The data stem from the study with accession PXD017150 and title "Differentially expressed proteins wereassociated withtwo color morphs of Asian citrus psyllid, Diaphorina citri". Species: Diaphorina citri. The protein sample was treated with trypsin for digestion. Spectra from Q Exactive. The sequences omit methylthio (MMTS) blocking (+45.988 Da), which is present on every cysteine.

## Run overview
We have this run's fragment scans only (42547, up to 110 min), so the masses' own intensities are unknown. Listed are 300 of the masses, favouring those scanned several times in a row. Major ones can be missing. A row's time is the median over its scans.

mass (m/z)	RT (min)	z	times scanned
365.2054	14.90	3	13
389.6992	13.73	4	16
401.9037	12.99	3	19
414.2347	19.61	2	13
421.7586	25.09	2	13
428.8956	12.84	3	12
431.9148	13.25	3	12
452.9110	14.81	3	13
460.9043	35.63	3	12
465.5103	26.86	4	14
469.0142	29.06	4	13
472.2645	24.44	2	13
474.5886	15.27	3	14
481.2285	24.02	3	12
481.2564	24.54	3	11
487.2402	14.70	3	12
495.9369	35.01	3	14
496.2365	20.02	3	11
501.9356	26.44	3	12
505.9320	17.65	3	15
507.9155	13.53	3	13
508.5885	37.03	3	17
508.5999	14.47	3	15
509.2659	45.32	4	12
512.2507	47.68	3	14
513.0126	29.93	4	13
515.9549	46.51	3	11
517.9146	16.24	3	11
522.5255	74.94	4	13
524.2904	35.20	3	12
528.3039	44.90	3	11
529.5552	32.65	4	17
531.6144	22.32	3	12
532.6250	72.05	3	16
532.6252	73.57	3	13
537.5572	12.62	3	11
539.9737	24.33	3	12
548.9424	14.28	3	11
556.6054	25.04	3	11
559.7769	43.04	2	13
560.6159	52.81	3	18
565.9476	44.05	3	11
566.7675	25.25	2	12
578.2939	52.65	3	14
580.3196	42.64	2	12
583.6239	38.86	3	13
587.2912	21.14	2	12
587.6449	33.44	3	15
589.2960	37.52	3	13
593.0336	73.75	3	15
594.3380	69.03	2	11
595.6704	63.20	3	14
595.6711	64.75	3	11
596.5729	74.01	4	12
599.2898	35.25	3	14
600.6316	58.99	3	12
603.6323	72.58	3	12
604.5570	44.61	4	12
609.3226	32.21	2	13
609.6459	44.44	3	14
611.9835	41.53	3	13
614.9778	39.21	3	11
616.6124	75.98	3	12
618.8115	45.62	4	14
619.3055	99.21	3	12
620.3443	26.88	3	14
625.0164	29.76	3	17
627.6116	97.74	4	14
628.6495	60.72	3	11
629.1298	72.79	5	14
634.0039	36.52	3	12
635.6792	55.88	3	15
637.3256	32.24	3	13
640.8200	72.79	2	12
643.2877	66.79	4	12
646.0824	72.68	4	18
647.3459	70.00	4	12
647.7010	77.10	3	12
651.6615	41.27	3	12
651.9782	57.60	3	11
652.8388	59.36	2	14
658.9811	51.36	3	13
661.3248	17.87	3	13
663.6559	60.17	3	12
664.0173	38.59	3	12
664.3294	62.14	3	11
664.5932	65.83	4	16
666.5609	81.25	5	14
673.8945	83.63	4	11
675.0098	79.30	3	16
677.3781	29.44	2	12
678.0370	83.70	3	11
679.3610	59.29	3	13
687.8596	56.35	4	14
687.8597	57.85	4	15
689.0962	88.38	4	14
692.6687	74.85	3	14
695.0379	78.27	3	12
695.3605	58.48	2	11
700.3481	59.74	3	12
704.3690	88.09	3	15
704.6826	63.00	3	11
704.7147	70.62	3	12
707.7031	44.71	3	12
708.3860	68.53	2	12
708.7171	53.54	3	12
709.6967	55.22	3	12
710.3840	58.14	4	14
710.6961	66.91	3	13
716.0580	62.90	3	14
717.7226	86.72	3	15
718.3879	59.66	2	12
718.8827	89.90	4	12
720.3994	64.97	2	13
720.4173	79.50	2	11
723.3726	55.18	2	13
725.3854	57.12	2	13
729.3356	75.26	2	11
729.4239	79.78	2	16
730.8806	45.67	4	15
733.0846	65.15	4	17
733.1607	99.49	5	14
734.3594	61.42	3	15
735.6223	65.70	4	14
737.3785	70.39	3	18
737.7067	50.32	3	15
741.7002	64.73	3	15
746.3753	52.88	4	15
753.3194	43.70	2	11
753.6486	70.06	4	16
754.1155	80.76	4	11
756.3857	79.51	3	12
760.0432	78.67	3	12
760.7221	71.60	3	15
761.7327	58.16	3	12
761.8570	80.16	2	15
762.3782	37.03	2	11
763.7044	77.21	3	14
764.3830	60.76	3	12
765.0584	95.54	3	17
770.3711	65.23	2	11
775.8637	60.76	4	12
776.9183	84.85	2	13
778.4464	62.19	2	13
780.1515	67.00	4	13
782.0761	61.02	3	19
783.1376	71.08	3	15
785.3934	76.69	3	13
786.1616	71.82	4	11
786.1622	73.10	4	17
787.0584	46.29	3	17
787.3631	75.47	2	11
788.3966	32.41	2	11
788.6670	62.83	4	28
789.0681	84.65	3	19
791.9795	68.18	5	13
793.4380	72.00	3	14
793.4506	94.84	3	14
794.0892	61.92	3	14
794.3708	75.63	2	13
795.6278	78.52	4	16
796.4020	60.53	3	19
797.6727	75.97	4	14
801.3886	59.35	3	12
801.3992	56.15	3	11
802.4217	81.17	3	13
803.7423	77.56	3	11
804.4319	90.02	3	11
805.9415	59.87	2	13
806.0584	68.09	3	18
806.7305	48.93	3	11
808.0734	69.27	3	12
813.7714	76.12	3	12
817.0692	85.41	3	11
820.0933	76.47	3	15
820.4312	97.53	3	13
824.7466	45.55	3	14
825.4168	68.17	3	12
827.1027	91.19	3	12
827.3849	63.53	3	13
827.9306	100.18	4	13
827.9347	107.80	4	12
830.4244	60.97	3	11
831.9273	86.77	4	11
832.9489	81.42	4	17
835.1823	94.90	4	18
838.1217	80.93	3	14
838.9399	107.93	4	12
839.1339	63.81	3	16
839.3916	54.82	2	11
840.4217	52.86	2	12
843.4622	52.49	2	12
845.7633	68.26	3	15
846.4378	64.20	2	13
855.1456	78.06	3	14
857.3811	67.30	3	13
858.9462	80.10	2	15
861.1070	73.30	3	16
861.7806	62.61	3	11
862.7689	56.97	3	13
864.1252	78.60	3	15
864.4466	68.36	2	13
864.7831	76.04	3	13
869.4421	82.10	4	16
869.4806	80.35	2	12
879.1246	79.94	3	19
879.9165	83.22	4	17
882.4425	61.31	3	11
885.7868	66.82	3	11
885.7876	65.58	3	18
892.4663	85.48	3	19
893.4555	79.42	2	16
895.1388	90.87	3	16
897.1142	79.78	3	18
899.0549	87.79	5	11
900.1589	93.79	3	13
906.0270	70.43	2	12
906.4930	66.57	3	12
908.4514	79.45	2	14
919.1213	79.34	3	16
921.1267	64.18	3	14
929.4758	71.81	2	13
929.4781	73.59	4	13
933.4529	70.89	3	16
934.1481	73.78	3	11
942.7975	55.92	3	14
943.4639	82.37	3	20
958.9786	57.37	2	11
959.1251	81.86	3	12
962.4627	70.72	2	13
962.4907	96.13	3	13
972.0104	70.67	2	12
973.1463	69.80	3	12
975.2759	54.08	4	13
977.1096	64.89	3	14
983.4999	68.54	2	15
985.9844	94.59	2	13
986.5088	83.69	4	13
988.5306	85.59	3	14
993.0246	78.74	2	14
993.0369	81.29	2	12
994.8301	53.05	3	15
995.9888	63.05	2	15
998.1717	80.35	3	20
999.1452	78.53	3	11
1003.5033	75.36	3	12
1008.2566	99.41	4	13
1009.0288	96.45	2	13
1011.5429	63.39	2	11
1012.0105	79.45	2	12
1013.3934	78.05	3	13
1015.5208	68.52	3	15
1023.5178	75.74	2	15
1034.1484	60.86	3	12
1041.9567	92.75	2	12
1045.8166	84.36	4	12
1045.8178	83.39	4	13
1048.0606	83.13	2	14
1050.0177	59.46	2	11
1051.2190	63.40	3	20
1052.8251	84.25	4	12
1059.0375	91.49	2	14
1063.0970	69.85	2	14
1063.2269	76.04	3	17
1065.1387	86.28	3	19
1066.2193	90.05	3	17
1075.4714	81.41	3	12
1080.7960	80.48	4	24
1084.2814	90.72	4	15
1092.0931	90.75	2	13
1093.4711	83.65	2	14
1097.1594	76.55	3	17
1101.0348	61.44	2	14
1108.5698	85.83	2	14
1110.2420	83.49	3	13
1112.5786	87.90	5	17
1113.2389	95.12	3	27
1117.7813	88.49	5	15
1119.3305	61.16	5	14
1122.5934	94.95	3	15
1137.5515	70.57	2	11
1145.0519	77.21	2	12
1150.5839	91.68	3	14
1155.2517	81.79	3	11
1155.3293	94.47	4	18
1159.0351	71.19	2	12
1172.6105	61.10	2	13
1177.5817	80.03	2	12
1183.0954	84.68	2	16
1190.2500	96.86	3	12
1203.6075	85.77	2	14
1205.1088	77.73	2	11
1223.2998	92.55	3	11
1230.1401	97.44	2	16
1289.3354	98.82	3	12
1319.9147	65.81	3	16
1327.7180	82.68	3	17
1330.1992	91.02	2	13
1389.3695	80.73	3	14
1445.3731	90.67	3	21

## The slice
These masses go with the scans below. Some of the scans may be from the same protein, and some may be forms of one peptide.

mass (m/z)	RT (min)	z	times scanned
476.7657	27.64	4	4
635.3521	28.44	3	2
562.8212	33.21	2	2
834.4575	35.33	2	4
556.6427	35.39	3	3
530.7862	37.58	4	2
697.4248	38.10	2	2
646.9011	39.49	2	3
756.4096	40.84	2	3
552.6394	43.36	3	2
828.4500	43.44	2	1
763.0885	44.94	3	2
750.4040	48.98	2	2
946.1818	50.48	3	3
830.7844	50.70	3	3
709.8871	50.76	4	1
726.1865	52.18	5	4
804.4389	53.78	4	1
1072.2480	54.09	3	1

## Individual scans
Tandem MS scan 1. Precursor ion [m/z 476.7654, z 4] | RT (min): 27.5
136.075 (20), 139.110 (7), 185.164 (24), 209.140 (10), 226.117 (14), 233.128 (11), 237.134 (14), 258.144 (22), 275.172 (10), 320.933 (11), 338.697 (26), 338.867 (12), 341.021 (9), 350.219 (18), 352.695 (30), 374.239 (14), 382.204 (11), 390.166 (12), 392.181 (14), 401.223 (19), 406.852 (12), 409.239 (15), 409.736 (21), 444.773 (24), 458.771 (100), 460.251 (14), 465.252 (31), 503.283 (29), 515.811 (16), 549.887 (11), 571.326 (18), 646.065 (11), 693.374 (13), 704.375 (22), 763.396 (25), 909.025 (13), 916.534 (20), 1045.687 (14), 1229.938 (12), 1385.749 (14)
Rank 1: IVHVDRPVPQPYEVQK (highly likely)
From: Titin-like (LOC103505019, A0A1S4E664)
Peak labels:
* 136.075 = imm Y
* 185.164 = a2
* 209.140 = internal VH-28
* 226.117 = internal PQ
* 237.134 = internal VH
* 258.144 = y2-17
* 275.172 = y2
* 350.219 = b3
* 374.239 = y3
* 382.204 = y6(2+)
* 390.166 = internal PYE
* 392.181 = internal YEV
* 409.239 = b7(2+)
* 458.771 = b8(2+)
* 503.283 = y4
* 571.326 = b10(2+)
* 763.396 = y6
* 916.534 = b8

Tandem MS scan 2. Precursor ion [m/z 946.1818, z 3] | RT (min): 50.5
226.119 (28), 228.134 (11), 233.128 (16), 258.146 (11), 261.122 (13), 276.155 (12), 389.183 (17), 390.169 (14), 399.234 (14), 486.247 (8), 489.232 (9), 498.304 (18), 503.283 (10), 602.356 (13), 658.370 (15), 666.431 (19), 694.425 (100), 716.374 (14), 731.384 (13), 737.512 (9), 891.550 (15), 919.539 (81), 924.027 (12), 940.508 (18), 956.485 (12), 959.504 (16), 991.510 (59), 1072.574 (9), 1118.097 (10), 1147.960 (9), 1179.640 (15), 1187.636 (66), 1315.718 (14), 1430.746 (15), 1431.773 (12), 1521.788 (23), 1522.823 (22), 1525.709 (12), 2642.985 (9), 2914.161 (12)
Rank 1: RIEVPVPQPYQVDKPVPYEVQVEK (almost certain)
From: Titin-like (LOC103505019, A0A1S4E664)
Peak labels:
* 226.119 = internal PQ
* 228.134 = internal QV
* 233.128 = internal PY-28
* 258.146 = y2-18
* 261.122 = internal PY
* 276.155 = y2
* 389.183 = internal QPY
* 390.169 = internal PYE
* 399.234 = b3
* 486.247 = y4-17
* 489.232 = internal VPYE
* 498.304 = b4
* 503.283 = y4
* 602.356 = y5
* 658.370 = y11(2+)
* 666.431 = a6
* 694.425 = b6
* 731.384 = y6
* 919.539 = b8
* 940.508 = prec-17(3+)
* 959.504 = y16(2+)
* 991.510 = y8
* 1072.574 = y9-18
* 1118.097 = b19(2+)
* 1179.640 = b10
* 1187.636 = y10
* 1315.718 = y11
* 1430.746 = y12
* 1521.788 = b13

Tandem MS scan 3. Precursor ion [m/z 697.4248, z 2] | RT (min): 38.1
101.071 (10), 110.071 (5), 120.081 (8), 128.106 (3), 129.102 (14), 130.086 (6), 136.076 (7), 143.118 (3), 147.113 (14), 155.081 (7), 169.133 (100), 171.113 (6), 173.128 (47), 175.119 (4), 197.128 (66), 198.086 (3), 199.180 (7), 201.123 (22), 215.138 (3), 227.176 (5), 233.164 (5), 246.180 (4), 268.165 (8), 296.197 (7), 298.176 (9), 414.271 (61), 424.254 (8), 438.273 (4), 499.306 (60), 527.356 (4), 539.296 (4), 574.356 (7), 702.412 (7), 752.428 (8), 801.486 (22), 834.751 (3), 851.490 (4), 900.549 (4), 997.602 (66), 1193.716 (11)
Rank 1: TVPVPVVQTQVVK (almost certain)
From: Titin-like (LOC103505019, A0A1S4E664)
Peak labels:
* 101.071 = imm Q
* 129.102 = y1-18
* 130.086 = y1-17
* 147.113 = y1
* 169.133 = internal VP-28
* 173.128 = a2
* 197.128 = internal VP
* 201.123 = b2
* 246.180 = y2
* 296.197 = internal VPV
* 298.176 = b3
* 424.254 = internal PVVQ
* 499.306 = y9(2+)
* 574.356 = y5
* 702.412 = y6
* 801.486 = y7
* 900.549 = y8
* 997.602 = y9
* 1193.716 = y11

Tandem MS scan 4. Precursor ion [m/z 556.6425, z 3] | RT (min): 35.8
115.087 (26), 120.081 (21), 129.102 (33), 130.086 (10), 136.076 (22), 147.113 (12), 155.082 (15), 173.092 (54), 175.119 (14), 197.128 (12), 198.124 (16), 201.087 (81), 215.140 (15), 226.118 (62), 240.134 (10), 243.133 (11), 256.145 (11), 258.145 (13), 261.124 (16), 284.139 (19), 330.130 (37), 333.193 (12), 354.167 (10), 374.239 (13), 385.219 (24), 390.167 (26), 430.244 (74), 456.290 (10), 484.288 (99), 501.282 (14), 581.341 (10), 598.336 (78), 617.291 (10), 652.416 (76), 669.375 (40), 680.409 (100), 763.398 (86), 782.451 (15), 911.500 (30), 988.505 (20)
Rank 1: RVEVPVPQPYEVQK (almost certain)
From: Titin-like (LOC103505019, A0A1S4E664)
Peak labels:
* 120.081 = b2-17(2+)
* 129.102 = y1-18
* 130.086 = y1-17
* 136.076 = imm Y
* 147.113 = y1
* 258.145 = y2-17
* 374.239 = y3
* 385.219 = b3
* 390.167 = internal PYE
* 456.290 = a4
* 484.288 = b4
* 581.341 = b5
* 617.291 = internal PYEVQ
* 652.416 = a6
* 680.409 = b6
* 763.398 = y6
* 988.505 = y8

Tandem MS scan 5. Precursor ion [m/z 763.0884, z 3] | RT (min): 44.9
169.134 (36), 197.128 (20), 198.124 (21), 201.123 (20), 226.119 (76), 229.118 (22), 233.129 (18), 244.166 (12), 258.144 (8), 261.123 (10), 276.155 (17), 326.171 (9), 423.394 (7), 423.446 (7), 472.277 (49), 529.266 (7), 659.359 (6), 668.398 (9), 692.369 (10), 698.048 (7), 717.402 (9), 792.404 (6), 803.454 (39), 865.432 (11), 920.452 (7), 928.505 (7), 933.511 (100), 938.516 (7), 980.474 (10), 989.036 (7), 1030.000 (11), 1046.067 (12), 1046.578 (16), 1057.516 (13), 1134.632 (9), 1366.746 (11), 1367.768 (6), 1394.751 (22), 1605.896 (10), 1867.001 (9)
Rank 1: PVPQPYPVERPVPYPVPVEK (highly likely)
From: Titin-like (LOC103505019, A0A1S4E664)
Peak labels:
* 169.134 = a2
* 197.128 = b2
* 198.124 = internal PQ-28
* 201.123 = internal VE-28
* 226.119 = internal PQ
* 229.118 = internal VE
* 233.129 = internal PY-28
* 258.144 = y2-18
* 261.123 = internal PY
* 276.155 = y2
* 326.171 = internal PVE
* 472.277 = y4
* 668.398 = y6
* 803.454 = y14(2+)
* 933.511 = y16(2+)
* 989.036 = y17-17(2+)
* 1046.067 = y18(2+)
* 1605.896 = y14

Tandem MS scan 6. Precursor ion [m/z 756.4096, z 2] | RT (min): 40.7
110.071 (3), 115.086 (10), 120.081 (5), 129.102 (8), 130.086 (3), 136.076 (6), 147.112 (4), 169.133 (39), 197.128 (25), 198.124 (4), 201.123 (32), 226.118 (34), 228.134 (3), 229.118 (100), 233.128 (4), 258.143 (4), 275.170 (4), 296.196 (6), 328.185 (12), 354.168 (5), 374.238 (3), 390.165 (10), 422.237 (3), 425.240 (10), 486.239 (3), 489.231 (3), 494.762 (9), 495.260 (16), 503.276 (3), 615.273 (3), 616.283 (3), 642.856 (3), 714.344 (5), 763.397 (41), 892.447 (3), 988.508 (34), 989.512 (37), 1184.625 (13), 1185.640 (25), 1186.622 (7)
Compared with scan 4, the neutral mass is about 156.10 Da lighter. Shared peaks include that scan's y1, y3, y6 and y8. Shifted by that mass: that scan's b3 to 229.118 (b2 here), b4 to 328.185 (b3 here), b5 to 425.240 (b4 here).
Rank 1: VEVPVPQPYEVQK (almost certain)
From: Titin-like (LOC103505019, A0A1S4E664)
Peak labels:
* 129.102 = y1-18
* 130.086 = y1-17
* 136.076 = imm Y
* 147.112 = y1
* 169.133 = internal VP-28
* 197.128 = internal VP
* 198.124 = internal PQ-28
* 201.123 = a2
* 226.118 = internal PQ
* 228.134 = internal VQ
* 229.118 = b2
* 258.143 = y2-17
* 275.170 = y2
* 296.196 = internal VPV
* 328.185 = b3
* 374.238 = y3
* 390.165 = internal PYE
* 422.237 = internal PVPQ
* 425.240 = b4
* 486.239 = y8-17(2+)
* 489.231 = internal PYEV
* 494.762 = y8(2+)
* 503.276 = y4
* 615.273 = internal PQPYE
* 714.344 = internal PQPYEV
* 763.397 = y6
* 988.508 = y8
* 989.512 = y8 iso1
* 1184.625 = y10

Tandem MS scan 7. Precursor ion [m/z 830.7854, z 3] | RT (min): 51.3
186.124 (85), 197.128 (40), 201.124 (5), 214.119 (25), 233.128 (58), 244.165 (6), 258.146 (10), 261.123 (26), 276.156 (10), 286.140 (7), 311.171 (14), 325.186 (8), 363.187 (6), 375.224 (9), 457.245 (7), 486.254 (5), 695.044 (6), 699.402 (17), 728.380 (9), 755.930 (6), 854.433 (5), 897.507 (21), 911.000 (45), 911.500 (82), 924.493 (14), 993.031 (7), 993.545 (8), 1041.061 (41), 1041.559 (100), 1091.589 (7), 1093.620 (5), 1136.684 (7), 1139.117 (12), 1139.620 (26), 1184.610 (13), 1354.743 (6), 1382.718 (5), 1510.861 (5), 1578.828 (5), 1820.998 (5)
Rank 1: NVPVPYPVDRPYPVPTPVQVEK (highly likely)
From: Titin-like (LOC103505019, A0A1S4E664)
Peak labels:
* 186.124 = a2
* 214.119 = b2
* 258.146 = y2-18
* 276.156 = y2
* 311.171 = b3
* 325.186 = internal PVQ
* 375.224 = y3
* 457.245 = internal PVPY
* 486.254 = y4-17
* 699.402 = y6
* 897.507 = y8
* 911.000 = y16(2+)
* 911.500 = y16(2+) iso1
* 1041.061 = y18(2+)
* 1041.559 = y18(2+) iso1
* 1093.620 = y10
* 1139.117 = y20(2+)
* 1139.620 = y20(2+) iso1
* 1820.998 = y16

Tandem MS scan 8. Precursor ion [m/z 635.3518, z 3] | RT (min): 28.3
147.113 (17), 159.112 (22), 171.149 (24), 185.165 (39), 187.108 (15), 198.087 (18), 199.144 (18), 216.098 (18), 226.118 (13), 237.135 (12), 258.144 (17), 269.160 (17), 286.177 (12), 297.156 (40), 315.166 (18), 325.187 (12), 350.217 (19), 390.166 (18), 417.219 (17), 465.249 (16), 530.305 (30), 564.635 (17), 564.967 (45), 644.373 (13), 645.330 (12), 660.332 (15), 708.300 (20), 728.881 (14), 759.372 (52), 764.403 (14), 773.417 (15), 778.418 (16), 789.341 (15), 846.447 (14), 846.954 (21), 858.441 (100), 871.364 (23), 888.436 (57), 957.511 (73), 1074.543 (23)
Rank 1: IVHVDRPVPQPYEVQK (about even)
From: Titin-like (LOC103505019, A0A1S4E664), if the peptide is right
Peak labels:
* 147.113 = y1
* 185.165 = a2
* 258.144 = y2-17
* 350.217 = b3
* 564.635 = y14(3+)
* 846.447 = y14(2+)
* 846.954 = y14(2+) iso1

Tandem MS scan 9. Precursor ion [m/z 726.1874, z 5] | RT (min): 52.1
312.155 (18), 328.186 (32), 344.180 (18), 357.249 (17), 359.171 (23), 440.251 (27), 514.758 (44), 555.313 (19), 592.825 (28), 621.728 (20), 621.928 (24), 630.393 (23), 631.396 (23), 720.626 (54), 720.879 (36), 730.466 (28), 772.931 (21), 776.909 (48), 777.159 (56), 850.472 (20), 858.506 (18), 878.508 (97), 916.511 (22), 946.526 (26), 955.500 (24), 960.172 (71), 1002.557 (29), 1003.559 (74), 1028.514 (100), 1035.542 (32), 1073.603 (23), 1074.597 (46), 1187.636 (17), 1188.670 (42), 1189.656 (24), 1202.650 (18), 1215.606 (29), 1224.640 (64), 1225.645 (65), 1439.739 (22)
Rank 1: VEVPVPQPYNVERPVPYPVDKPVPYEVHVER (about even)
From: Titin-like (LOC103505019, A0A1S4E664), if the peptide is right
Peak labels:
* 312.155 = internal PVD
* 328.186 = b3
* 440.251 = internal PVDK
* 514.758 = y8(2+)
* 960.172 = y24(3+)
* 1028.514 = y8
* 1224.640 = y10
* 1225.645 = y10 iso1
* 1439.739 = y24(2+)

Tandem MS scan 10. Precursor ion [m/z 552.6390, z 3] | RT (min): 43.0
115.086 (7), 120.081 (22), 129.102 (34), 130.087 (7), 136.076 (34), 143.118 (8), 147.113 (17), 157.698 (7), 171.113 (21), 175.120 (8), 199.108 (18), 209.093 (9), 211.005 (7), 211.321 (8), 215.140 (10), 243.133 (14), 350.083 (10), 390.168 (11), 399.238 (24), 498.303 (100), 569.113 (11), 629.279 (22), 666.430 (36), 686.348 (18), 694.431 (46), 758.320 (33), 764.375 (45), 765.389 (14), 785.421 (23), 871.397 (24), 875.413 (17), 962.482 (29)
Rank 1: RIEVPVPTPYEVEK (highly likely)
From: Titin-like (LOC103505019, A0A1S4E664)
Peak labels:
* 129.102 = y1-18
* 130.087 = y1-17
* 136.076 = imm Y
* 147.113 = y1
* 171.113 = internal PT-28
* 199.108 = internal PT
* 215.140 = internal IE-28
* 243.133 = internal IE
* 390.168 = internal PYE
* 399.238 = b3
* 498.303 = b4
* 666.430 = a6
* 694.431 = b6
* 764.375 = y6
* 962.482 = y8

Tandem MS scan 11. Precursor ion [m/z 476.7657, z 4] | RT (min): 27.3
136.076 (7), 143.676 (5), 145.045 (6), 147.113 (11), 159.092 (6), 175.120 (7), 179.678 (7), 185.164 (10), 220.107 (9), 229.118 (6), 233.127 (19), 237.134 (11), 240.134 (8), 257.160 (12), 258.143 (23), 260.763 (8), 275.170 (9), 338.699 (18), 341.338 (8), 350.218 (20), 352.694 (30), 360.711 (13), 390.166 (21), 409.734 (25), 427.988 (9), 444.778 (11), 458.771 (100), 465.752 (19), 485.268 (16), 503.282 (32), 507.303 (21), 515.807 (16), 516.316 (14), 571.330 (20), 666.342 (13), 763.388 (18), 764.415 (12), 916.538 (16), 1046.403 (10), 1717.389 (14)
The same precursor as scan 1 and at about the same time. Shared peaks include that scan's b3, b8, b8(2+), b10(2+), y2, y4 and y6.
Rank 1: IVHVDRPVPQPYEVQK (almost certain)
From: Titin-like (LOC103505019, A0A1S4E664)
Peak labels:
* 136.076 = imm Y
* 147.113 = y1
* 185.164 = a2
* 229.118 = internal EV
* 237.134 = internal VH
* 257.160 = y2-18
* 258.143 = y2-17
* 275.170 = y2
* 350.218 = b3
* 360.711 = b6(2+)
* 390.166 = internal PYE
* 458.771 = b8(2+)
* 485.268 = y4-18
* 503.282 = y4
* 507.303 = b9(2+)
* 571.330 = b10(2+)
* 666.342 = y5
* 763.388 = y6
* 916.538 = b8

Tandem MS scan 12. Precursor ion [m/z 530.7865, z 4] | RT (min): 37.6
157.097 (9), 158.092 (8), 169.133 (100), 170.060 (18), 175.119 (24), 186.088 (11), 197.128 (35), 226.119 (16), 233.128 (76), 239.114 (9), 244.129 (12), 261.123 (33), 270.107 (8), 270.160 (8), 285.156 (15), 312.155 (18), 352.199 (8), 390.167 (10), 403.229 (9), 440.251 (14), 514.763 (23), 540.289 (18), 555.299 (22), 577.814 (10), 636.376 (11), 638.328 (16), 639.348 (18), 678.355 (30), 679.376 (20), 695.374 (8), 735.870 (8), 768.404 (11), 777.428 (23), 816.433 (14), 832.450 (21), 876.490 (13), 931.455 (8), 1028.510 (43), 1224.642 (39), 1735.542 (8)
Rank 1: PVPYPVDKPVPYEVHVER (almost certain)
From: Titin-like (LOC103505019, A0A1S4E664)
Peak labels:
* 158.092 = y1-17
* 169.133 = a2
* 175.119 = y1
* 197.128 = b2
* 233.128 = internal PY-28
* 244.129 = internal DK
* 261.123 = internal PY
* 312.155 = internal PVD
* 390.167 = internal PYE
* 403.229 = y3
* 440.251 = internal PVDK
* 514.763 = y8(2+)
* 540.289 = y4
* 555.299 = y14(3+)
* 639.348 = y5
* 768.404 = b7
* 832.450 = y14(2+)
* 931.455 = y7
* 1028.510 = y8
* 1224.642 = y10

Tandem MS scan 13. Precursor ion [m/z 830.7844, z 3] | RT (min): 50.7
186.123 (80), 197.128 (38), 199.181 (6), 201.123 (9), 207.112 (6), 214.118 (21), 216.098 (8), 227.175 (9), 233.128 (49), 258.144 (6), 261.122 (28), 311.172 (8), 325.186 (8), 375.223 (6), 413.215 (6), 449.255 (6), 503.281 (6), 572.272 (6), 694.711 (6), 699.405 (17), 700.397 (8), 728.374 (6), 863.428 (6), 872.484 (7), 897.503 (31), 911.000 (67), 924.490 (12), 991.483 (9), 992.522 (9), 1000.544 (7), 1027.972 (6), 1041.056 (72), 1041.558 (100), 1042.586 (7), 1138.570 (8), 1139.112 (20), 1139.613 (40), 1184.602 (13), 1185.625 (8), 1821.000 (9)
Same precursor as scan 7. Shared peaks include that scan's b3, y3, y6, y8, y16, y16(2+), y18(2+) and y20(2+).
Rank 1: NVPVPYPVDRPYPVPTPVQVEK (highly likely)
From: Titin-like (LOC103505019, A0A1S4E664)
Peak labels:
* 186.123 = a2
* 197.128 = internal VP
* 214.118 = b2
* 233.128 = internal PY-28
* 258.144 = y2-18
* 261.122 = internal PY
* 311.172 = b3
* 325.186 = internal PVQ
* 375.223 = y3
* 449.255 = y8(2+)
* 503.281 = y4
* 572.272 = internal PYPVD
* 699.405 = y6
* 728.374 = internal PYPVDR
* 897.503 = y8
* 911.000 = y16(2+)
* 992.522 = y17(2+)
* 1041.056 = y18(2+)
* 1041.558 = y18(2+) iso1
* 1139.112 = y20(2+)
* 1139.613 = y20(2+) iso1
* 1821.000 = y16

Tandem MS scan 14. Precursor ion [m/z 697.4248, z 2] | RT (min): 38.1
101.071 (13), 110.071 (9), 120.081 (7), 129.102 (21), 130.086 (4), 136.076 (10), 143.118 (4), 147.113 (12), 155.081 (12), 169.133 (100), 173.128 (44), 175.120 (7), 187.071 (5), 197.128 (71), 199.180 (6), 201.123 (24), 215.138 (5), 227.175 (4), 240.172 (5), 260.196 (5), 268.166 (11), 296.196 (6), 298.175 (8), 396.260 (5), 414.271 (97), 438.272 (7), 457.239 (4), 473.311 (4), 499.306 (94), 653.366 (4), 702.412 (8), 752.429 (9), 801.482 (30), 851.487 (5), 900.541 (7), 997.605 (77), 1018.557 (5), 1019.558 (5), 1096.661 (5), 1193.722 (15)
The same precursor as scan 3 and at about the same time. The peaks in common include that scan's b3, y1, y6, y7, y8, y9, y9(2+) and y11.
Rank 1: TVPVPVVQTQVVK (almost certain)
From: Titin-like (LOC103505019, A0A1S4E664)
Peak labels:
* 101.071 = imm Q
* 129.102 = y1-18
* 130.086 = y1-17
* 147.113 = y1
* 169.133 = internal VP-28
* 173.128 = a2
* 197.128 = internal VP
* 201.123 = b2
* 296.196 = internal VPV
* 298.175 = b3
* 457.239 = internal VQTQ
* 473.311 = y4
* 499.306 = y9(2+)
* 702.412 = y6
* 801.482 = y7
* 900.541 = y8
* 997.605 = y9
* 1096.661 = y10
* 1193.722 = y11

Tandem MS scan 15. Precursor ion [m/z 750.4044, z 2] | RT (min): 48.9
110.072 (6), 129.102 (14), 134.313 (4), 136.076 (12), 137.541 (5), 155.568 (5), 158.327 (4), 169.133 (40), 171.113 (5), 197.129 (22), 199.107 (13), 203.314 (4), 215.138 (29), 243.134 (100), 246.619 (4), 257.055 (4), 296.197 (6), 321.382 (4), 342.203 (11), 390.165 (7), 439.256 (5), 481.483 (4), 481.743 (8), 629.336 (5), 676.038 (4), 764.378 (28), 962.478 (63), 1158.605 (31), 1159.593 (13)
Relative to scan 10, this peptide measures about 156.10 Da lighter. The peaks in common include scan 10's y6 and y8. Moved by the same mass: scan 10's b3 to 243.134 (b2 here), b4 to 342.203 (b3 here).
Rank 1: IEVPVPTPYEVEK (highly likely)
From: Titin-like (LOC103505019, A0A1S4E664)
Peak labels:
* 129.102 = y1-18
* 136.076 = imm Y
* 169.133 = internal VP-28
* 171.113 = internal PT-28
* 197.129 = internal VP
* 199.107 = internal PT
* 215.138 = a2
* 243.134 = b2
* 296.197 = internal VPV
* 342.203 = b3
* 390.165 = internal PYE
* 439.256 = b4
* 481.743 = y8(2+)
* 629.336 = y11(2+)
* 764.378 = y6
* 962.478 = y8
* 1158.605 = y10

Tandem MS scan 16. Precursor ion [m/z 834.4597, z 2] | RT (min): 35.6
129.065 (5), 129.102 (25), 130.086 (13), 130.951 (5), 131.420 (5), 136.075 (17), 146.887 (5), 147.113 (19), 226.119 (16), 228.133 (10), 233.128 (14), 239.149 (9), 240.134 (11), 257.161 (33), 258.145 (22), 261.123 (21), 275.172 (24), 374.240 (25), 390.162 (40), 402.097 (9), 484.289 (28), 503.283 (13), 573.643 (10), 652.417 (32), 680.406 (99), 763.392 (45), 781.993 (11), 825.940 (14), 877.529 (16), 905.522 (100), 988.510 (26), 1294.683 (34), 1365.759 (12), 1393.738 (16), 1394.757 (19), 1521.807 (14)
Same neutral mass as scan 4, at another charge and at about the same time. Shared peaks include that scan's b4, b6, y1, y3, y6 and y8.
Rank 1: RVEVPVPQPYEVQK (almost certain)
From: Titin-like (LOC103505019, A0A1S4E664)
Peak labels:
* 129.102 = y1-18
* 130.086 = y1-17
* 136.075 = imm Y
* 147.113 = y1
* 226.119 = internal PQ
* 228.133 = internal VQ
* 233.128 = internal PY-28
* 239.149 = b2-17
* 257.161 = y2-18
* 258.145 = y2-17
* 261.123 = internal PY
* 275.172 = y2
* 374.240 = y3
* 484.289 = b4
* 503.283 = y4
* 652.417 = a6
* 680.406 = b6
* 763.392 = y6
* 825.940 = prec-17(2+)
* 877.529 = a8
* 905.522 = b8
* 988.510 = y8
* 1294.683 = b11
* 1365.759 = a12
* 1393.738 = b12
* 1521.807 = b13

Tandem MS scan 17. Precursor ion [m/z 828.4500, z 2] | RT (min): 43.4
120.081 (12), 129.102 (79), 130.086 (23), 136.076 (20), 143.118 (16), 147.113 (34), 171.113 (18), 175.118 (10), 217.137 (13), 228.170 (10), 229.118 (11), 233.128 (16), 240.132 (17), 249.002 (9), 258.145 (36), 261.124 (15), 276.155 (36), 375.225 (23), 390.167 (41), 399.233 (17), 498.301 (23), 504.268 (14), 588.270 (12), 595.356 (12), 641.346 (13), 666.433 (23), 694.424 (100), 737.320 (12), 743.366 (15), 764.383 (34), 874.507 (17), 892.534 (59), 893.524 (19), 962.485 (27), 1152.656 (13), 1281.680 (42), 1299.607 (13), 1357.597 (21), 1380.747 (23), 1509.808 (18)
Same neutral mass as scan 10, in a different charge state and at about the same time. Shared peaks include scan 10's b3, b4, b6, y1, y6 and y8.
Rank 1: RIEVPVPTPYEVEK (highly likely)
From: Titin-like (LOC103505019, A0A1S4E664)
Peak labels:
* 129.102 = y1-18
* 130.086 = y1-17
* 136.076 = imm Y
* 147.113 = y1
* 229.118 = internal EV
* 233.128 = internal PY-28
* 258.145 = y2-18
* 261.124 = internal PY
* 276.155 = y2
* 375.225 = y3
* 390.167 = internal PYE
* 399.233 = b3
* 498.301 = b4
* 504.268 = y4
* 588.270 = internal PTPYE
* 595.356 = b5
* 641.346 = b11(2+)
* 666.433 = a6
* 694.424 = b6
* 764.383 = y6
* 874.507 = b8-18
* 892.534 = b8
* 962.485 = y8
* 1152.656 = b10
* 1281.680 = b11
* 1380.747 = b12
* 1509.808 = b13

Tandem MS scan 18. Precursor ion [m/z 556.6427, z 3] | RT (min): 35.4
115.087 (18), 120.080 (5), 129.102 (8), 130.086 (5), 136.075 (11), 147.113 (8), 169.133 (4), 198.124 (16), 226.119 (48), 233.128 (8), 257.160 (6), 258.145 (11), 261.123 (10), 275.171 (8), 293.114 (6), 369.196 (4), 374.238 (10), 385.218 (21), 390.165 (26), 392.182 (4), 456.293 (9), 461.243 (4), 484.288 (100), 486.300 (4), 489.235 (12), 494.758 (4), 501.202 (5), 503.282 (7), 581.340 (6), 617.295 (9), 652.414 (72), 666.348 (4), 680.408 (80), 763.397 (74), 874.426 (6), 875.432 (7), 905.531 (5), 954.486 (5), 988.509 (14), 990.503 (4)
Same precursor as scan 4 and at about the same time. Recurring here: that scan's b3, b4, b5, b6, y1, y3, y6 and y8.
Rank 1: RVEVPVPQPYEVQK (almost certain)
From: Titin-like (LOC103505019, A0A1S4E664)
Peak labels:
* 120.080 = b2-17(2+)
* 129.102 = y1-18
* 130.086 = y1-17
* 136.075 = imm Y
* 147.113 = y1
* 198.124 = internal PQ-28
* 226.119 = internal PQ
* 233.128 = internal PY-28
* 257.160 = y2-18
* 258.145 = y2-17
* 261.123 = internal PY
* 275.171 = y2
* 293.114 = internal YE
* 374.238 = y3
* 385.218 = b3
* 390.165 = internal PYE
* 392.182 = internal YEV
* 456.293 = a4
* 484.288 = b4
* 489.235 = internal PYEV
* 494.758 = y8(2+)
* 503.282 = y4
* 581.340 = b5
* 617.295 = internal PYEVQ
* 652.414 = a6
* 666.348 = y5
* 680.408 = b6
* 763.397 = y6
* 874.426 = y7-17
* 988.509 = y8

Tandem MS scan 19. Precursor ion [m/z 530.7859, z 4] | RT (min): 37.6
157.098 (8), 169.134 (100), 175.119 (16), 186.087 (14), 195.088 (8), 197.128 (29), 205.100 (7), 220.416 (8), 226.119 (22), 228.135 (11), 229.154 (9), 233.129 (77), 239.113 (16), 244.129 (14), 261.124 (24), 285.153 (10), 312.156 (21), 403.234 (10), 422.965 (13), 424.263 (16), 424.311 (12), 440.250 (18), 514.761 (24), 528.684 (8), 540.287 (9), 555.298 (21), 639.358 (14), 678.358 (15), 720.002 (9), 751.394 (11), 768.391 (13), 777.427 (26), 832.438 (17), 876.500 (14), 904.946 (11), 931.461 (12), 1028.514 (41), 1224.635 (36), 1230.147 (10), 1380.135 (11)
The same precursor as scan 12 and at about the same time. Shared peaks include scan 12's y4, y5, y7, y8, y8(2+), y10, y14(2+) and y14(3+).
Rank 1: PVPYPVDKPVPYEVHVER (almost certain)
From: Titin-like (LOC103505019, A0A1S4E664)
Peak labels:
* 169.134 = a2
* 175.119 = y1
* 197.128 = b2
* 233.129 = internal PY-28
* 244.129 = internal DK
* 261.124 = internal PY
* 312.156 = internal PVD
* 403.234 = y3
* 440.250 = internal PVDK
* 514.761 = y8(2+)
* 540.287 = y4
* 555.298 = y14(3+)
* 639.358 = y5
* 768.391 = b7
* 832.438 = y14(2+)
* 931.461 = y7
* 1028.514 = y8
* 1224.635 = y10

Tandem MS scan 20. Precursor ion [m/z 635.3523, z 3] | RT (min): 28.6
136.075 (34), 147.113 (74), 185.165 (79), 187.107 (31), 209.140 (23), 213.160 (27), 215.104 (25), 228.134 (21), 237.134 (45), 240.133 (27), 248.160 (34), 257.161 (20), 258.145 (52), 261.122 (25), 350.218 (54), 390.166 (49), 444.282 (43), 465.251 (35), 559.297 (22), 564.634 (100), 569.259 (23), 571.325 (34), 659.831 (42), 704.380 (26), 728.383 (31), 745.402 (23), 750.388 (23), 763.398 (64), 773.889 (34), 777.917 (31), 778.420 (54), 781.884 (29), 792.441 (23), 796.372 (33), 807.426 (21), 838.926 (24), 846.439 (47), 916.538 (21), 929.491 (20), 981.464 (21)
Same neutral mass as scan 11, in a different charge state. Shared peaks include scan 11's b3, b8, b10(2+), y1 and y6.
Rank 1: IVHVDRPVPQPYEVQK (highly likely)
From: Titin-like (LOC103505019, A0A1S4E664)
Peak labels:
* 136.075 = imm Y
* 147.113 = y1
* 185.165 = a2
* 213.160 = b2
* 257.161 = y2-18
* 258.145 = y2-17
* 350.218 = b3
* 390.166 = internal PYE
* 564.634 = y14(3+)
* 571.325 = b10(2+)
* 728.383 = y12(2+)
* 763.398 = y6
* 777.917 = y13(2+)
* 778.420 = y13(2+) iso1
* 846.439 = y14(2+)
* 916.538 = b8

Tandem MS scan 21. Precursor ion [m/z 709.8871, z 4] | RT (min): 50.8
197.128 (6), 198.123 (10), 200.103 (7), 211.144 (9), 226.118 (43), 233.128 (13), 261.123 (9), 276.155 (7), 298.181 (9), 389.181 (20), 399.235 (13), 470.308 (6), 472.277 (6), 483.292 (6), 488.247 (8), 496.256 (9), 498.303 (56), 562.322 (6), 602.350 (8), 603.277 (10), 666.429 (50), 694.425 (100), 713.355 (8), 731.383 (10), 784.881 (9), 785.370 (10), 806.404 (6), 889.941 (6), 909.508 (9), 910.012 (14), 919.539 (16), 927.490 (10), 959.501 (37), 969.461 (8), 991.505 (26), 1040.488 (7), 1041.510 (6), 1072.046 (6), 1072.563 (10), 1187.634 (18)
Same neutral mass as scan 2, at another charge and at about the same time. The peaks in common include that scan's b6, b8, y2, y5, y6, y8, y10 and y16(2+).
Rank 1: RIEVPVPQPYQVDKPVPYEVQVEK (highly likely)
From: Titin-like (LOC103505019, A0A1S4E664)
Peak labels:
* 197.128 = internal VP
* 198.123 = internal PQ-28
* 226.118 = internal PQ
* 233.128 = internal PY-28
* 261.123 = internal PY
* 276.155 = y2
* 298.181 = b5(2+)
* 389.181 = internal QPY
* 399.235 = b3
* 470.308 = a4
* 488.247 = internal PYQV
* 496.256 = y8(2+)
* 498.303 = b4
* 602.350 = y5
* 603.277 = internal PYQVD
* 666.429 = a6
* 694.425 = b6
* 731.383 = y6
* 919.539 = b8
* 959.501 = y16(2+)
* 991.505 = y8
* 1072.046 = y18(2+)
* 1072.563 = y9-18
* 1187.634 = y10

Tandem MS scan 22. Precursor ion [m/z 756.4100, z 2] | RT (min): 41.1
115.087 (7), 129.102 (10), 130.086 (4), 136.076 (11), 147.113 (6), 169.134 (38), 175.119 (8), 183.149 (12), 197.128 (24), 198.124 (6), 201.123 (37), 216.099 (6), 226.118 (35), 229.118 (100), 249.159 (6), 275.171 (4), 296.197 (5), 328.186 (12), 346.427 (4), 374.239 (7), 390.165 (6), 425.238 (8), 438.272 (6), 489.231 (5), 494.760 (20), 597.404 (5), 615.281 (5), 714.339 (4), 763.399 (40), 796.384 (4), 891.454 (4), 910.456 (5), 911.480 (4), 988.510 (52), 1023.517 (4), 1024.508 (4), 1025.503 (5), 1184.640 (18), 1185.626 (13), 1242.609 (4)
The same precursor as scan 6 and at about the same time. The peaks in common include that scan's b4, y1, y2, y3, y6, y8, y8(2+) and y10.
Rank 1: VEVPVPQPYEVQK (almost certain)
From: Titin-like (LOC103505019, A0A1S4E664)
Peak labels:
* 129.102 = y1-18
* 130.086 = y1-17
* 136.076 = imm Y
* 147.113 = y1
* 169.134 = internal VP-28
* 197.128 = internal VP
* 198.124 = internal PQ-28
* 201.123 = a2
* 226.118 = internal PQ
* 229.118 = b2
* 275.171 = y2
* 296.197 = internal VPV
* 328.186 = b3
* 374.239 = y3
* 390.165 = internal PYE
* 425.238 = b4
* 489.231 = internal PYEV
* 494.760 = y8(2+)
* 615.281 = internal PQPYE
* 763.399 = y6
* 891.454 = y7
* 988.510 = y8
* 1184.640 = y10

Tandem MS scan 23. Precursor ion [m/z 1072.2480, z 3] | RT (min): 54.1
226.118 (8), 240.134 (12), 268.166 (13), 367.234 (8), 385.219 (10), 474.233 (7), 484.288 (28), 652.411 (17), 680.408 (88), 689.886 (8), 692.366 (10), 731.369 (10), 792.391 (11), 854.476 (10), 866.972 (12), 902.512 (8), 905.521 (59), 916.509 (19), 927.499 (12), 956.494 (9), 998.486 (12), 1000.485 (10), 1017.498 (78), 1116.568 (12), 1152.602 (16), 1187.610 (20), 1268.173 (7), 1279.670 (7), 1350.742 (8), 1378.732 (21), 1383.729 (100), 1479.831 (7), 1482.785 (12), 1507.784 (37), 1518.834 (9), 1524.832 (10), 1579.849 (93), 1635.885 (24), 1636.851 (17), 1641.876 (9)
Rank 1: RVEVPVPQPYNVEKPVPVAVPQPYEVER (almost certain)
From: Titin-like (LOC103505019, A0A1S4E664)
Peak labels:
* 226.118 = internal PQ
* 268.166 = internal PVA
* 367.234 = internal VPVA
* 385.219 = b3
* 474.233 = internal PYNV
* 484.288 = b4
* 652.411 = a6
* 680.408 = b6
* 692.366 = y12(2+)
* 731.369 = internal PYNVEK
* 792.391 = y6
* 854.476 = y15(2+)
* 866.972 = b15(2+)
* 905.521 = b8
* 916.509 = b16(2+)
* 1017.498 = y8
* 1116.568 = y9
* 1187.610 = y10
* 1268.173 = y22(2+)
* 1279.670 = b11
* 1383.729 = y12
* 1482.785 = y13
* 1507.784 = b13
* 1579.849 = y14
* 1635.885 = b14

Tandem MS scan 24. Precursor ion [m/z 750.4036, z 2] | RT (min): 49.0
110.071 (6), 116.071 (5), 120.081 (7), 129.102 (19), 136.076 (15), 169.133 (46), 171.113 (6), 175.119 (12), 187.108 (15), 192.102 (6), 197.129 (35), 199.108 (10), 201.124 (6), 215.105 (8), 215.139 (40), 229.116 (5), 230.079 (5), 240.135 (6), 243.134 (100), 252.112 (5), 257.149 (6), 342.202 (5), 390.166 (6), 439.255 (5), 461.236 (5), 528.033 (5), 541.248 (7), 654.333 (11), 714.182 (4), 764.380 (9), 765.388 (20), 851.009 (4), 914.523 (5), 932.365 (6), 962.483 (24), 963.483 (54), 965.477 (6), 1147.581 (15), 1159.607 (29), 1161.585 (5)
Same precursor as scan 15 and at about the same time. Recurring here: that scan's b2, b3, b4, y6 and y8.
Rank 1: IEVPVPTPYEVEK (highly likely)
From: Titin-like (LOC103505019, A0A1S4E664)
Peak labels:
* 129.102 = y1-18
* 136.076 = imm Y
* 215.139 = a2
* 243.134 = b2
* 342.202 = b3
* 390.166 = internal PYE
* 439.255 = b4
* 764.380 = y6
* 962.483 = y8

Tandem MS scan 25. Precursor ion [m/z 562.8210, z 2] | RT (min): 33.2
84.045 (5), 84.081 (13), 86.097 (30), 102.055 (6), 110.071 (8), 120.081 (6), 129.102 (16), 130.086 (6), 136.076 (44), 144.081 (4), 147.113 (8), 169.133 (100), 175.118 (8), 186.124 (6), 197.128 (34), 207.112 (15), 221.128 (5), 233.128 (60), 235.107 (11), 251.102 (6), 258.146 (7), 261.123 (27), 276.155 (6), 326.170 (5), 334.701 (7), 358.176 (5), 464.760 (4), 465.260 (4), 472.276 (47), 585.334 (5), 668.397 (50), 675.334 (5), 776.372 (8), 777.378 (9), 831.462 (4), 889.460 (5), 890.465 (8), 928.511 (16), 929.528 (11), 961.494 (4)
Compared with scan 5, this peptide measures about 1162.62 Da lighter. Recurring here: that scan's b2, y2, y4 and y6. Moved by the same mass, divided by the ion's charge: that scan's y18(2+) to 464.760 (y8(2+) here).
Rank 1: PVPYPVPVEK (almost certain)
From: Titin-like (LOC103505019, A0A1S4E664)
Peak labels:
* 84.045 = imm E-18
* 84.081 = imm K-17
* 102.055 = imm E
* 129.102 = y1-18
* 130.086 = y1-17
* 136.076 = imm Y
* 147.113 = y1
* 169.133 = a2
* 197.128 = b2
* 233.128 = internal PY-28
* 258.146 = y2-18
* 261.123 = internal PY
* 276.155 = y2
* 326.170 = internal PVE
* 334.701 = y6(2+)
* 358.176 = internal PYP
* 464.760 = y8(2+)
* 465.260 = y8(2+) iso1
* 472.276 = y4
* 668.397 = y6
* 831.462 = y7
* 928.511 = y8

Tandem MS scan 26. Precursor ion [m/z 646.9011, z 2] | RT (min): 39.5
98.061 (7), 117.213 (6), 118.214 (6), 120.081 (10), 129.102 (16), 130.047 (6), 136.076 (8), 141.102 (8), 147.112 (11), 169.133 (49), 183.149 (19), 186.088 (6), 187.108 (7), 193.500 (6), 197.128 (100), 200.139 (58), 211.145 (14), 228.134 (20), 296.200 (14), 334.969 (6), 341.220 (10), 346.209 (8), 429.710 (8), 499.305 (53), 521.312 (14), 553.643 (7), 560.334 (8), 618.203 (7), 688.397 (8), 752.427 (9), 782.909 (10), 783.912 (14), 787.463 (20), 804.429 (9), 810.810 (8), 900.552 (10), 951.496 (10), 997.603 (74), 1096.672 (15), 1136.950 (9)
Relative to scan 3, this peptide measures about 101.05 Da lighter. Recurring here: scan 3's y1, y8, y9 and y9(2+). Shifted by that mass: that scan's b3 to 197.128 (b2 here).
Rank 1: VPVPVVQTQVVK (more likely than not)
From: Titin-like (LOC103505019, A0A1S4E664), if the peptide is right
Peak labels:
* 129.102 = y1-18
* 147.112 = y1
* 169.133 = a2
* 197.128 = b2
* 200.139 = internal VQ-28
* 228.134 = internal VQ
* 296.200 = b3
* 499.305 = y9(2+)
* 900.552 = y8
* 997.603 = y9
* 1096.672 = y10

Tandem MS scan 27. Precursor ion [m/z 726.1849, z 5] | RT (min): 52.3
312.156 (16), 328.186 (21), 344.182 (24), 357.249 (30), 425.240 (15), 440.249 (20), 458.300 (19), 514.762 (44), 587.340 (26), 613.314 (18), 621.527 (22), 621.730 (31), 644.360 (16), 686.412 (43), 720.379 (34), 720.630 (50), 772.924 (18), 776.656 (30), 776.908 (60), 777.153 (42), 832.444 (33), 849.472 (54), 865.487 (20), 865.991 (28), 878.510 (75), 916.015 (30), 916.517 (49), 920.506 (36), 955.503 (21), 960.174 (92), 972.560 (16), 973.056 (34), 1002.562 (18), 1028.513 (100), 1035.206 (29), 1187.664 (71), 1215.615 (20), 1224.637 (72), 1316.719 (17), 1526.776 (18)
Compared with scan 12, the neutral mass is about 1506.77 Da heavier. The peaks in common include scan 12's y8, y8(2+), y10 and y14(2+).
Rank 1: VEVPVPQPYNVERPVPYPVDKPVPYEVHVER (about even)
From: Titin-like (LOC103505019, A0A1S4E664), if the peptide is right
Peak labels:
* 312.156 = internal PVD
* 328.186 = b3
* 425.240 = b4
* 440.249 = internal PVDK
* 514.762 = y8(2+)
* 832.444 = y14(2+)
* 960.174 = y24(3+)
* 1028.513 = y8
* 1035.206 = y26(3+)
* 1224.637 = y10
Looks chimeric with: TEITSVVKEPGLAYVETPIK, 3+, precursor 725.40. Ions: b3 344.182, y3 357.249, y4 458.300, y5 587.340, y6 686.412, y7 849.472, y8 920.506, y11 1187.664

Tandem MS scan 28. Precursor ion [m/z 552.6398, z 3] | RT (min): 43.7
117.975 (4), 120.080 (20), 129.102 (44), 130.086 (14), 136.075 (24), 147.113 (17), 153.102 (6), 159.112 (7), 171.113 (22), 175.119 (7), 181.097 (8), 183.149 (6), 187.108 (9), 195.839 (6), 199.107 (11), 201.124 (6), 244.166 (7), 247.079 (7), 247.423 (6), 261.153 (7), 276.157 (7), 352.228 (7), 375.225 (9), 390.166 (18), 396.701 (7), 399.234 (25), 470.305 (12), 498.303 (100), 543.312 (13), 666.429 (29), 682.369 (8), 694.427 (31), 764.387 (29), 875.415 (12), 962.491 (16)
The same precursor as scan 10. The peaks in common include that scan's b3, b4, b6, y1, y6 and y8.
Rank 1: RIEVPVPTPYEVEK (almost certain)
From: Titin-like (LOC103505019, A0A1S4E664)
Peak labels:
* 129.102 = y1-18
* 130.086 = y1-17
* 136.075 = imm Y
* 147.113 = y1
* 171.113 = internal PT-28
* 181.097 = internal PT-18
* 199.107 = internal PT
* 276.157 = y2
* 375.225 = y3
* 390.166 = internal PYE
* 399.234 = b3
* 498.303 = b4
* 666.429 = a6
* 682.369 = b12-17(2+)
* 694.427 = b6
* 764.387 = y6
* 962.491 = y8

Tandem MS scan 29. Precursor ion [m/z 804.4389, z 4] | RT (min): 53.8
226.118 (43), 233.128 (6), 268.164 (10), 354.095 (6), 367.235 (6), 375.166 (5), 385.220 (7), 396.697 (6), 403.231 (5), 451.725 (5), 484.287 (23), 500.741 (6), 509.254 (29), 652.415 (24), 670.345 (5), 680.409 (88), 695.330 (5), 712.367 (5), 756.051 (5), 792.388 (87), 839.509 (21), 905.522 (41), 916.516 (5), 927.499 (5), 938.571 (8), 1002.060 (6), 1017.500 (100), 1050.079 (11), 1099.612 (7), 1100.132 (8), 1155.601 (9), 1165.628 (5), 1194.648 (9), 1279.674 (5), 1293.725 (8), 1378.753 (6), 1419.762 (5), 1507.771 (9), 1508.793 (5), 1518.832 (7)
Same neutral mass as scan 23, in a different charge state and at about the same time. Recurring here: scan 23's b4, b6, b8, b11, b13, b16(2+), y6 and y8.
Rank 1: RVEVPVPQPYNVEKPVPVAVPQPYEVER (almost certain)
From: Titin-like (LOC103505019, A0A1S4E664)
Peak labels:
* 226.118 = internal PQ
* 268.164 = internal PVA
* 367.235 = internal VPVA
* 375.166 = internal PYN
* 385.220 = b3
* 396.697 = y6(2+)
* 403.231 = y3
* 451.725 = y7-18(2+)
* 484.287 = b4
* 500.741 = y8-17(2+)
* 509.254 = y8(2+)
* 652.415 = a6
* 680.409 = b6
* 695.330 = y5
* 792.388 = y6
* 905.522 = b8
* 916.516 = b16(2+)
* 1017.500 = y8
* 1050.079 = b19(2+)
* 1099.612 = b20(2+)
* 1155.601 = y20(2+)
* 1165.628 = b10
* 1279.674 = b11
* 1378.753 = b12
* 1507.771 = b13

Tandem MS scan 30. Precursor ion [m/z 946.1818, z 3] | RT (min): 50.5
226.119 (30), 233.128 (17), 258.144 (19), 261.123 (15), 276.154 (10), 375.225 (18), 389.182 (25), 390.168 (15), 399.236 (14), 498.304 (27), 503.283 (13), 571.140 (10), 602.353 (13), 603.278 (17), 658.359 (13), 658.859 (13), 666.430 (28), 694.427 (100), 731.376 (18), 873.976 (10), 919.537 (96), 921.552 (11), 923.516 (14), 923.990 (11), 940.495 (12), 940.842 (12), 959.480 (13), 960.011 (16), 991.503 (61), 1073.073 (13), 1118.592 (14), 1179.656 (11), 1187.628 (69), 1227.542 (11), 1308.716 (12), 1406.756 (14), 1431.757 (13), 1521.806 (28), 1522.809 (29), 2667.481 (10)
The same precursor as scan 2 and at about the same time. The peaks in common include that scan's b10, b13, y2, y4, y5, y8, y10 and y11(2+).
Rank 1: RIEVPVPQPYQVDKPVPYEVQVEK (almost certain)
From: Titin-like (LOC103505019, A0A1S4E664)
Peak labels:
* 226.119 = internal PQ
* 233.128 = internal PY-28
* 258.144 = y2-18
* 261.123 = internal PY
* 276.154 = y2
* 375.225 = y3
* 389.182 = internal QPY
* 390.168 = internal PYE
* 399.236 = b3
* 498.304 = b4
* 503.283 = y4
* 602.353 = y5
* 603.278 = internal PYQVD
* 658.359 = y11(2+)
* 658.859 = y11(2+) iso1
* 666.430 = a6
* 694.427 = b6
* 731.376 = internal PYQVDK
* 873.976 = b15(2+)
* 919.537 = b8
* 923.516 = b16(2+)
* 940.495 = prec-17(3+)
* 991.503 = y8
* 1179.656 = b10
* 1187.628 = y10
* 1521.806 = b13
* 1522.809 = b13 iso1

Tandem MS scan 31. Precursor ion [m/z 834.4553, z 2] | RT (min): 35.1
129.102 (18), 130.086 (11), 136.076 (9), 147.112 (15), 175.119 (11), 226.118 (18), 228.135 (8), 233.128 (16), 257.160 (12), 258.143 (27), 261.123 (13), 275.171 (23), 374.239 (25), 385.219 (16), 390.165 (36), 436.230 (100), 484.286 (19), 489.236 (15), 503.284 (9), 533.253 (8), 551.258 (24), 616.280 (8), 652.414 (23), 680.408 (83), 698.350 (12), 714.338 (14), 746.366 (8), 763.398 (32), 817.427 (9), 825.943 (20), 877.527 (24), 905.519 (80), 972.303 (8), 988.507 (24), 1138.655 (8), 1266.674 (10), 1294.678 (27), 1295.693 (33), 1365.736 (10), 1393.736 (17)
Same precursor as scan 16. The peaks in common include scan 16's b11, b12, y1, y2, y3, y4, y6 and y8.
Rank 1: RVEVPVPQPYEVQK (highly likely)
From: Titin-like (LOC103505019, A0A1S4E664)
Peak labels:
* 129.102 = y1-18
* 130.086 = y1-17
* 136.076 = imm Y
* 147.112 = y1
* 226.118 = internal PQ
* 228.135 = internal VQ
* 233.128 = internal PY-28
* 257.160 = y2-18
* 258.143 = y2-17
* 261.123 = internal PY
* 275.171 = y2
* 374.239 = y3
* 385.219 = b3
* 390.165 = internal PYE
* 484.286 = b4
* 489.236 = internal PYEV
* 503.284 = y4
* 652.414 = a6
* 680.408 = b6
* 746.366 = y6-17
* 763.398 = y6
* 825.943 = prec-17(2+)
* 877.527 = a8
* 905.519 = b8
* 988.507 = y8
* 1266.674 = y11-17
* 1294.678 = b11
* 1393.736 = b12

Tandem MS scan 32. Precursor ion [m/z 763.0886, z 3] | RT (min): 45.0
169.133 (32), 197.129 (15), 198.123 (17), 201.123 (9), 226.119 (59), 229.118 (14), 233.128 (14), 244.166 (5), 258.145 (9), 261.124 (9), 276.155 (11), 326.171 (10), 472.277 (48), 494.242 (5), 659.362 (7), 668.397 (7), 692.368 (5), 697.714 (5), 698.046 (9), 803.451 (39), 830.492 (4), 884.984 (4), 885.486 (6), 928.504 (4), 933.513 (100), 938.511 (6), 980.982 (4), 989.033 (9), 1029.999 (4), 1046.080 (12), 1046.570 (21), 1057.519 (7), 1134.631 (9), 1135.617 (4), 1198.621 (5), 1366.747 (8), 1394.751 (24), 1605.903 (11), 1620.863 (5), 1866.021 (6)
The same precursor as scan 5 and at about the same time. Recurring here: that scan's b2, y2, y4, y6, y14, y14(2+), y16(2+) and y18(2+).
Rank 1: PVPQPYPVERPVPYPVPVEK (highly likely)
From: Titin-like (LOC103505019, A0A1S4E664)
Peak labels:
* 169.133 = a2
* 197.129 = b2
* 198.123 = internal PQ-28
* 201.123 = internal VE-28
* 226.119 = internal PQ
* 229.118 = internal VE
* 233.128 = internal PY-28
* 258.145 = y2-18
* 261.124 = internal PY
* 276.155 = y2
* 326.171 = internal PVE
* 472.277 = y4
* 668.397 = y6
* 697.714 = y18(3+)
* 698.046 = y18(3+) iso1
* 803.451 = y14(2+)
* 884.984 = y15(2+)
* 885.486 = y15(2+) iso1
* 928.504 = y8
* 933.513 = y16(2+)
* 989.033 = y17-17(2+)
* 1046.080 = y18(2+)
* 1605.903 = y14
* 1866.021 = y16

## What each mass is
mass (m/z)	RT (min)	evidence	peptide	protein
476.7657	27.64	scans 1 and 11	IVHVDRPVPQPYEVQK	Titin-like (A0A1S4E664)
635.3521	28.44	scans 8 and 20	IVHVDRPVPQPYEVQK	Titin-like (A0A1S4E664)
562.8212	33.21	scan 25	PVPYPVPVEK	Titin-like (A0A1S4E664)
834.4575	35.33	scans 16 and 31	RVEVPVPQPYEVQK	Titin-like (A0A1S4E664)
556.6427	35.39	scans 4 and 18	RVEVPVPQPYEVQK	Titin-like (A0A1S4E664)
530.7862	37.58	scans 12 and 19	PVPYPVDKPVPYEVHVER	Titin-like (A0A1S4E664)
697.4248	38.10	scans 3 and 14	TVPVPVVQTQVVK	Titin-like (A0A1S4E664)
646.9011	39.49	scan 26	VPVPVVQTQVVK (uncertain)	Titin-like (A0A1S4E664), if the peptide is right
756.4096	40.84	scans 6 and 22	VEVPVPQPYEVQK	Titin-like (A0A1S4E664)
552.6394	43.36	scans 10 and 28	RIEVPVPTPYEVEK	Titin-like (A0A1S4E664)
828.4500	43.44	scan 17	RIEVPVPTPYEVEK	Titin-like (A0A1S4E664)
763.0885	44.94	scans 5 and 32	PVPQPYPVERPVPYPVPVEK	Titin-like (A0A1S4E664)
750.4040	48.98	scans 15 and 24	IEVPVPTPYEVEK	Titin-like (A0A1S4E664)
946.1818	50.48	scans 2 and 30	RIEVPVPQPYQVDKPVPYEVQVEK	Titin-like (A0A1S4E664)
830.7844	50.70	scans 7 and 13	NVPVPYPVDRPYPVPTPVQVEK	Titin-like (A0A1S4E664)
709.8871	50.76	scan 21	RIEVPVPQPYQVDKPVPYEVQVEK	Titin-like (A0A1S4E664)
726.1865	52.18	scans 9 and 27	VEVPVPQPYNVERPVPYPVDKPVPYEVHVER (uncertain)	Titin-like (A0A1S4E664), if the peptide is right
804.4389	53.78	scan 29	RVEVPVPQPYNVEKPVPVAVPQPYEVER	Titin-like (A0A1S4E664)
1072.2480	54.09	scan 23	RVEVPVPQPYNVEKPVPVAVPQPYEVER	Titin-like (A0A1S4E664)

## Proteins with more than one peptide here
- Scans 1, 2, 3, 4, 5, 6, 7, 10, 11, 12, 13, 14, 15, 16, 17, 18, 19, 20, 21, 22, 23, 24, 25, 28, 29, 30, 31 and 32: 12 peptides of Titin-like (LOC103505019, A0A1S4E664). These scans cover residues 225-237, 253-294, 323-346, 361-406 and 411-454 of its 788 residues. Scans 8, 9, 26 and 27 may belong here too.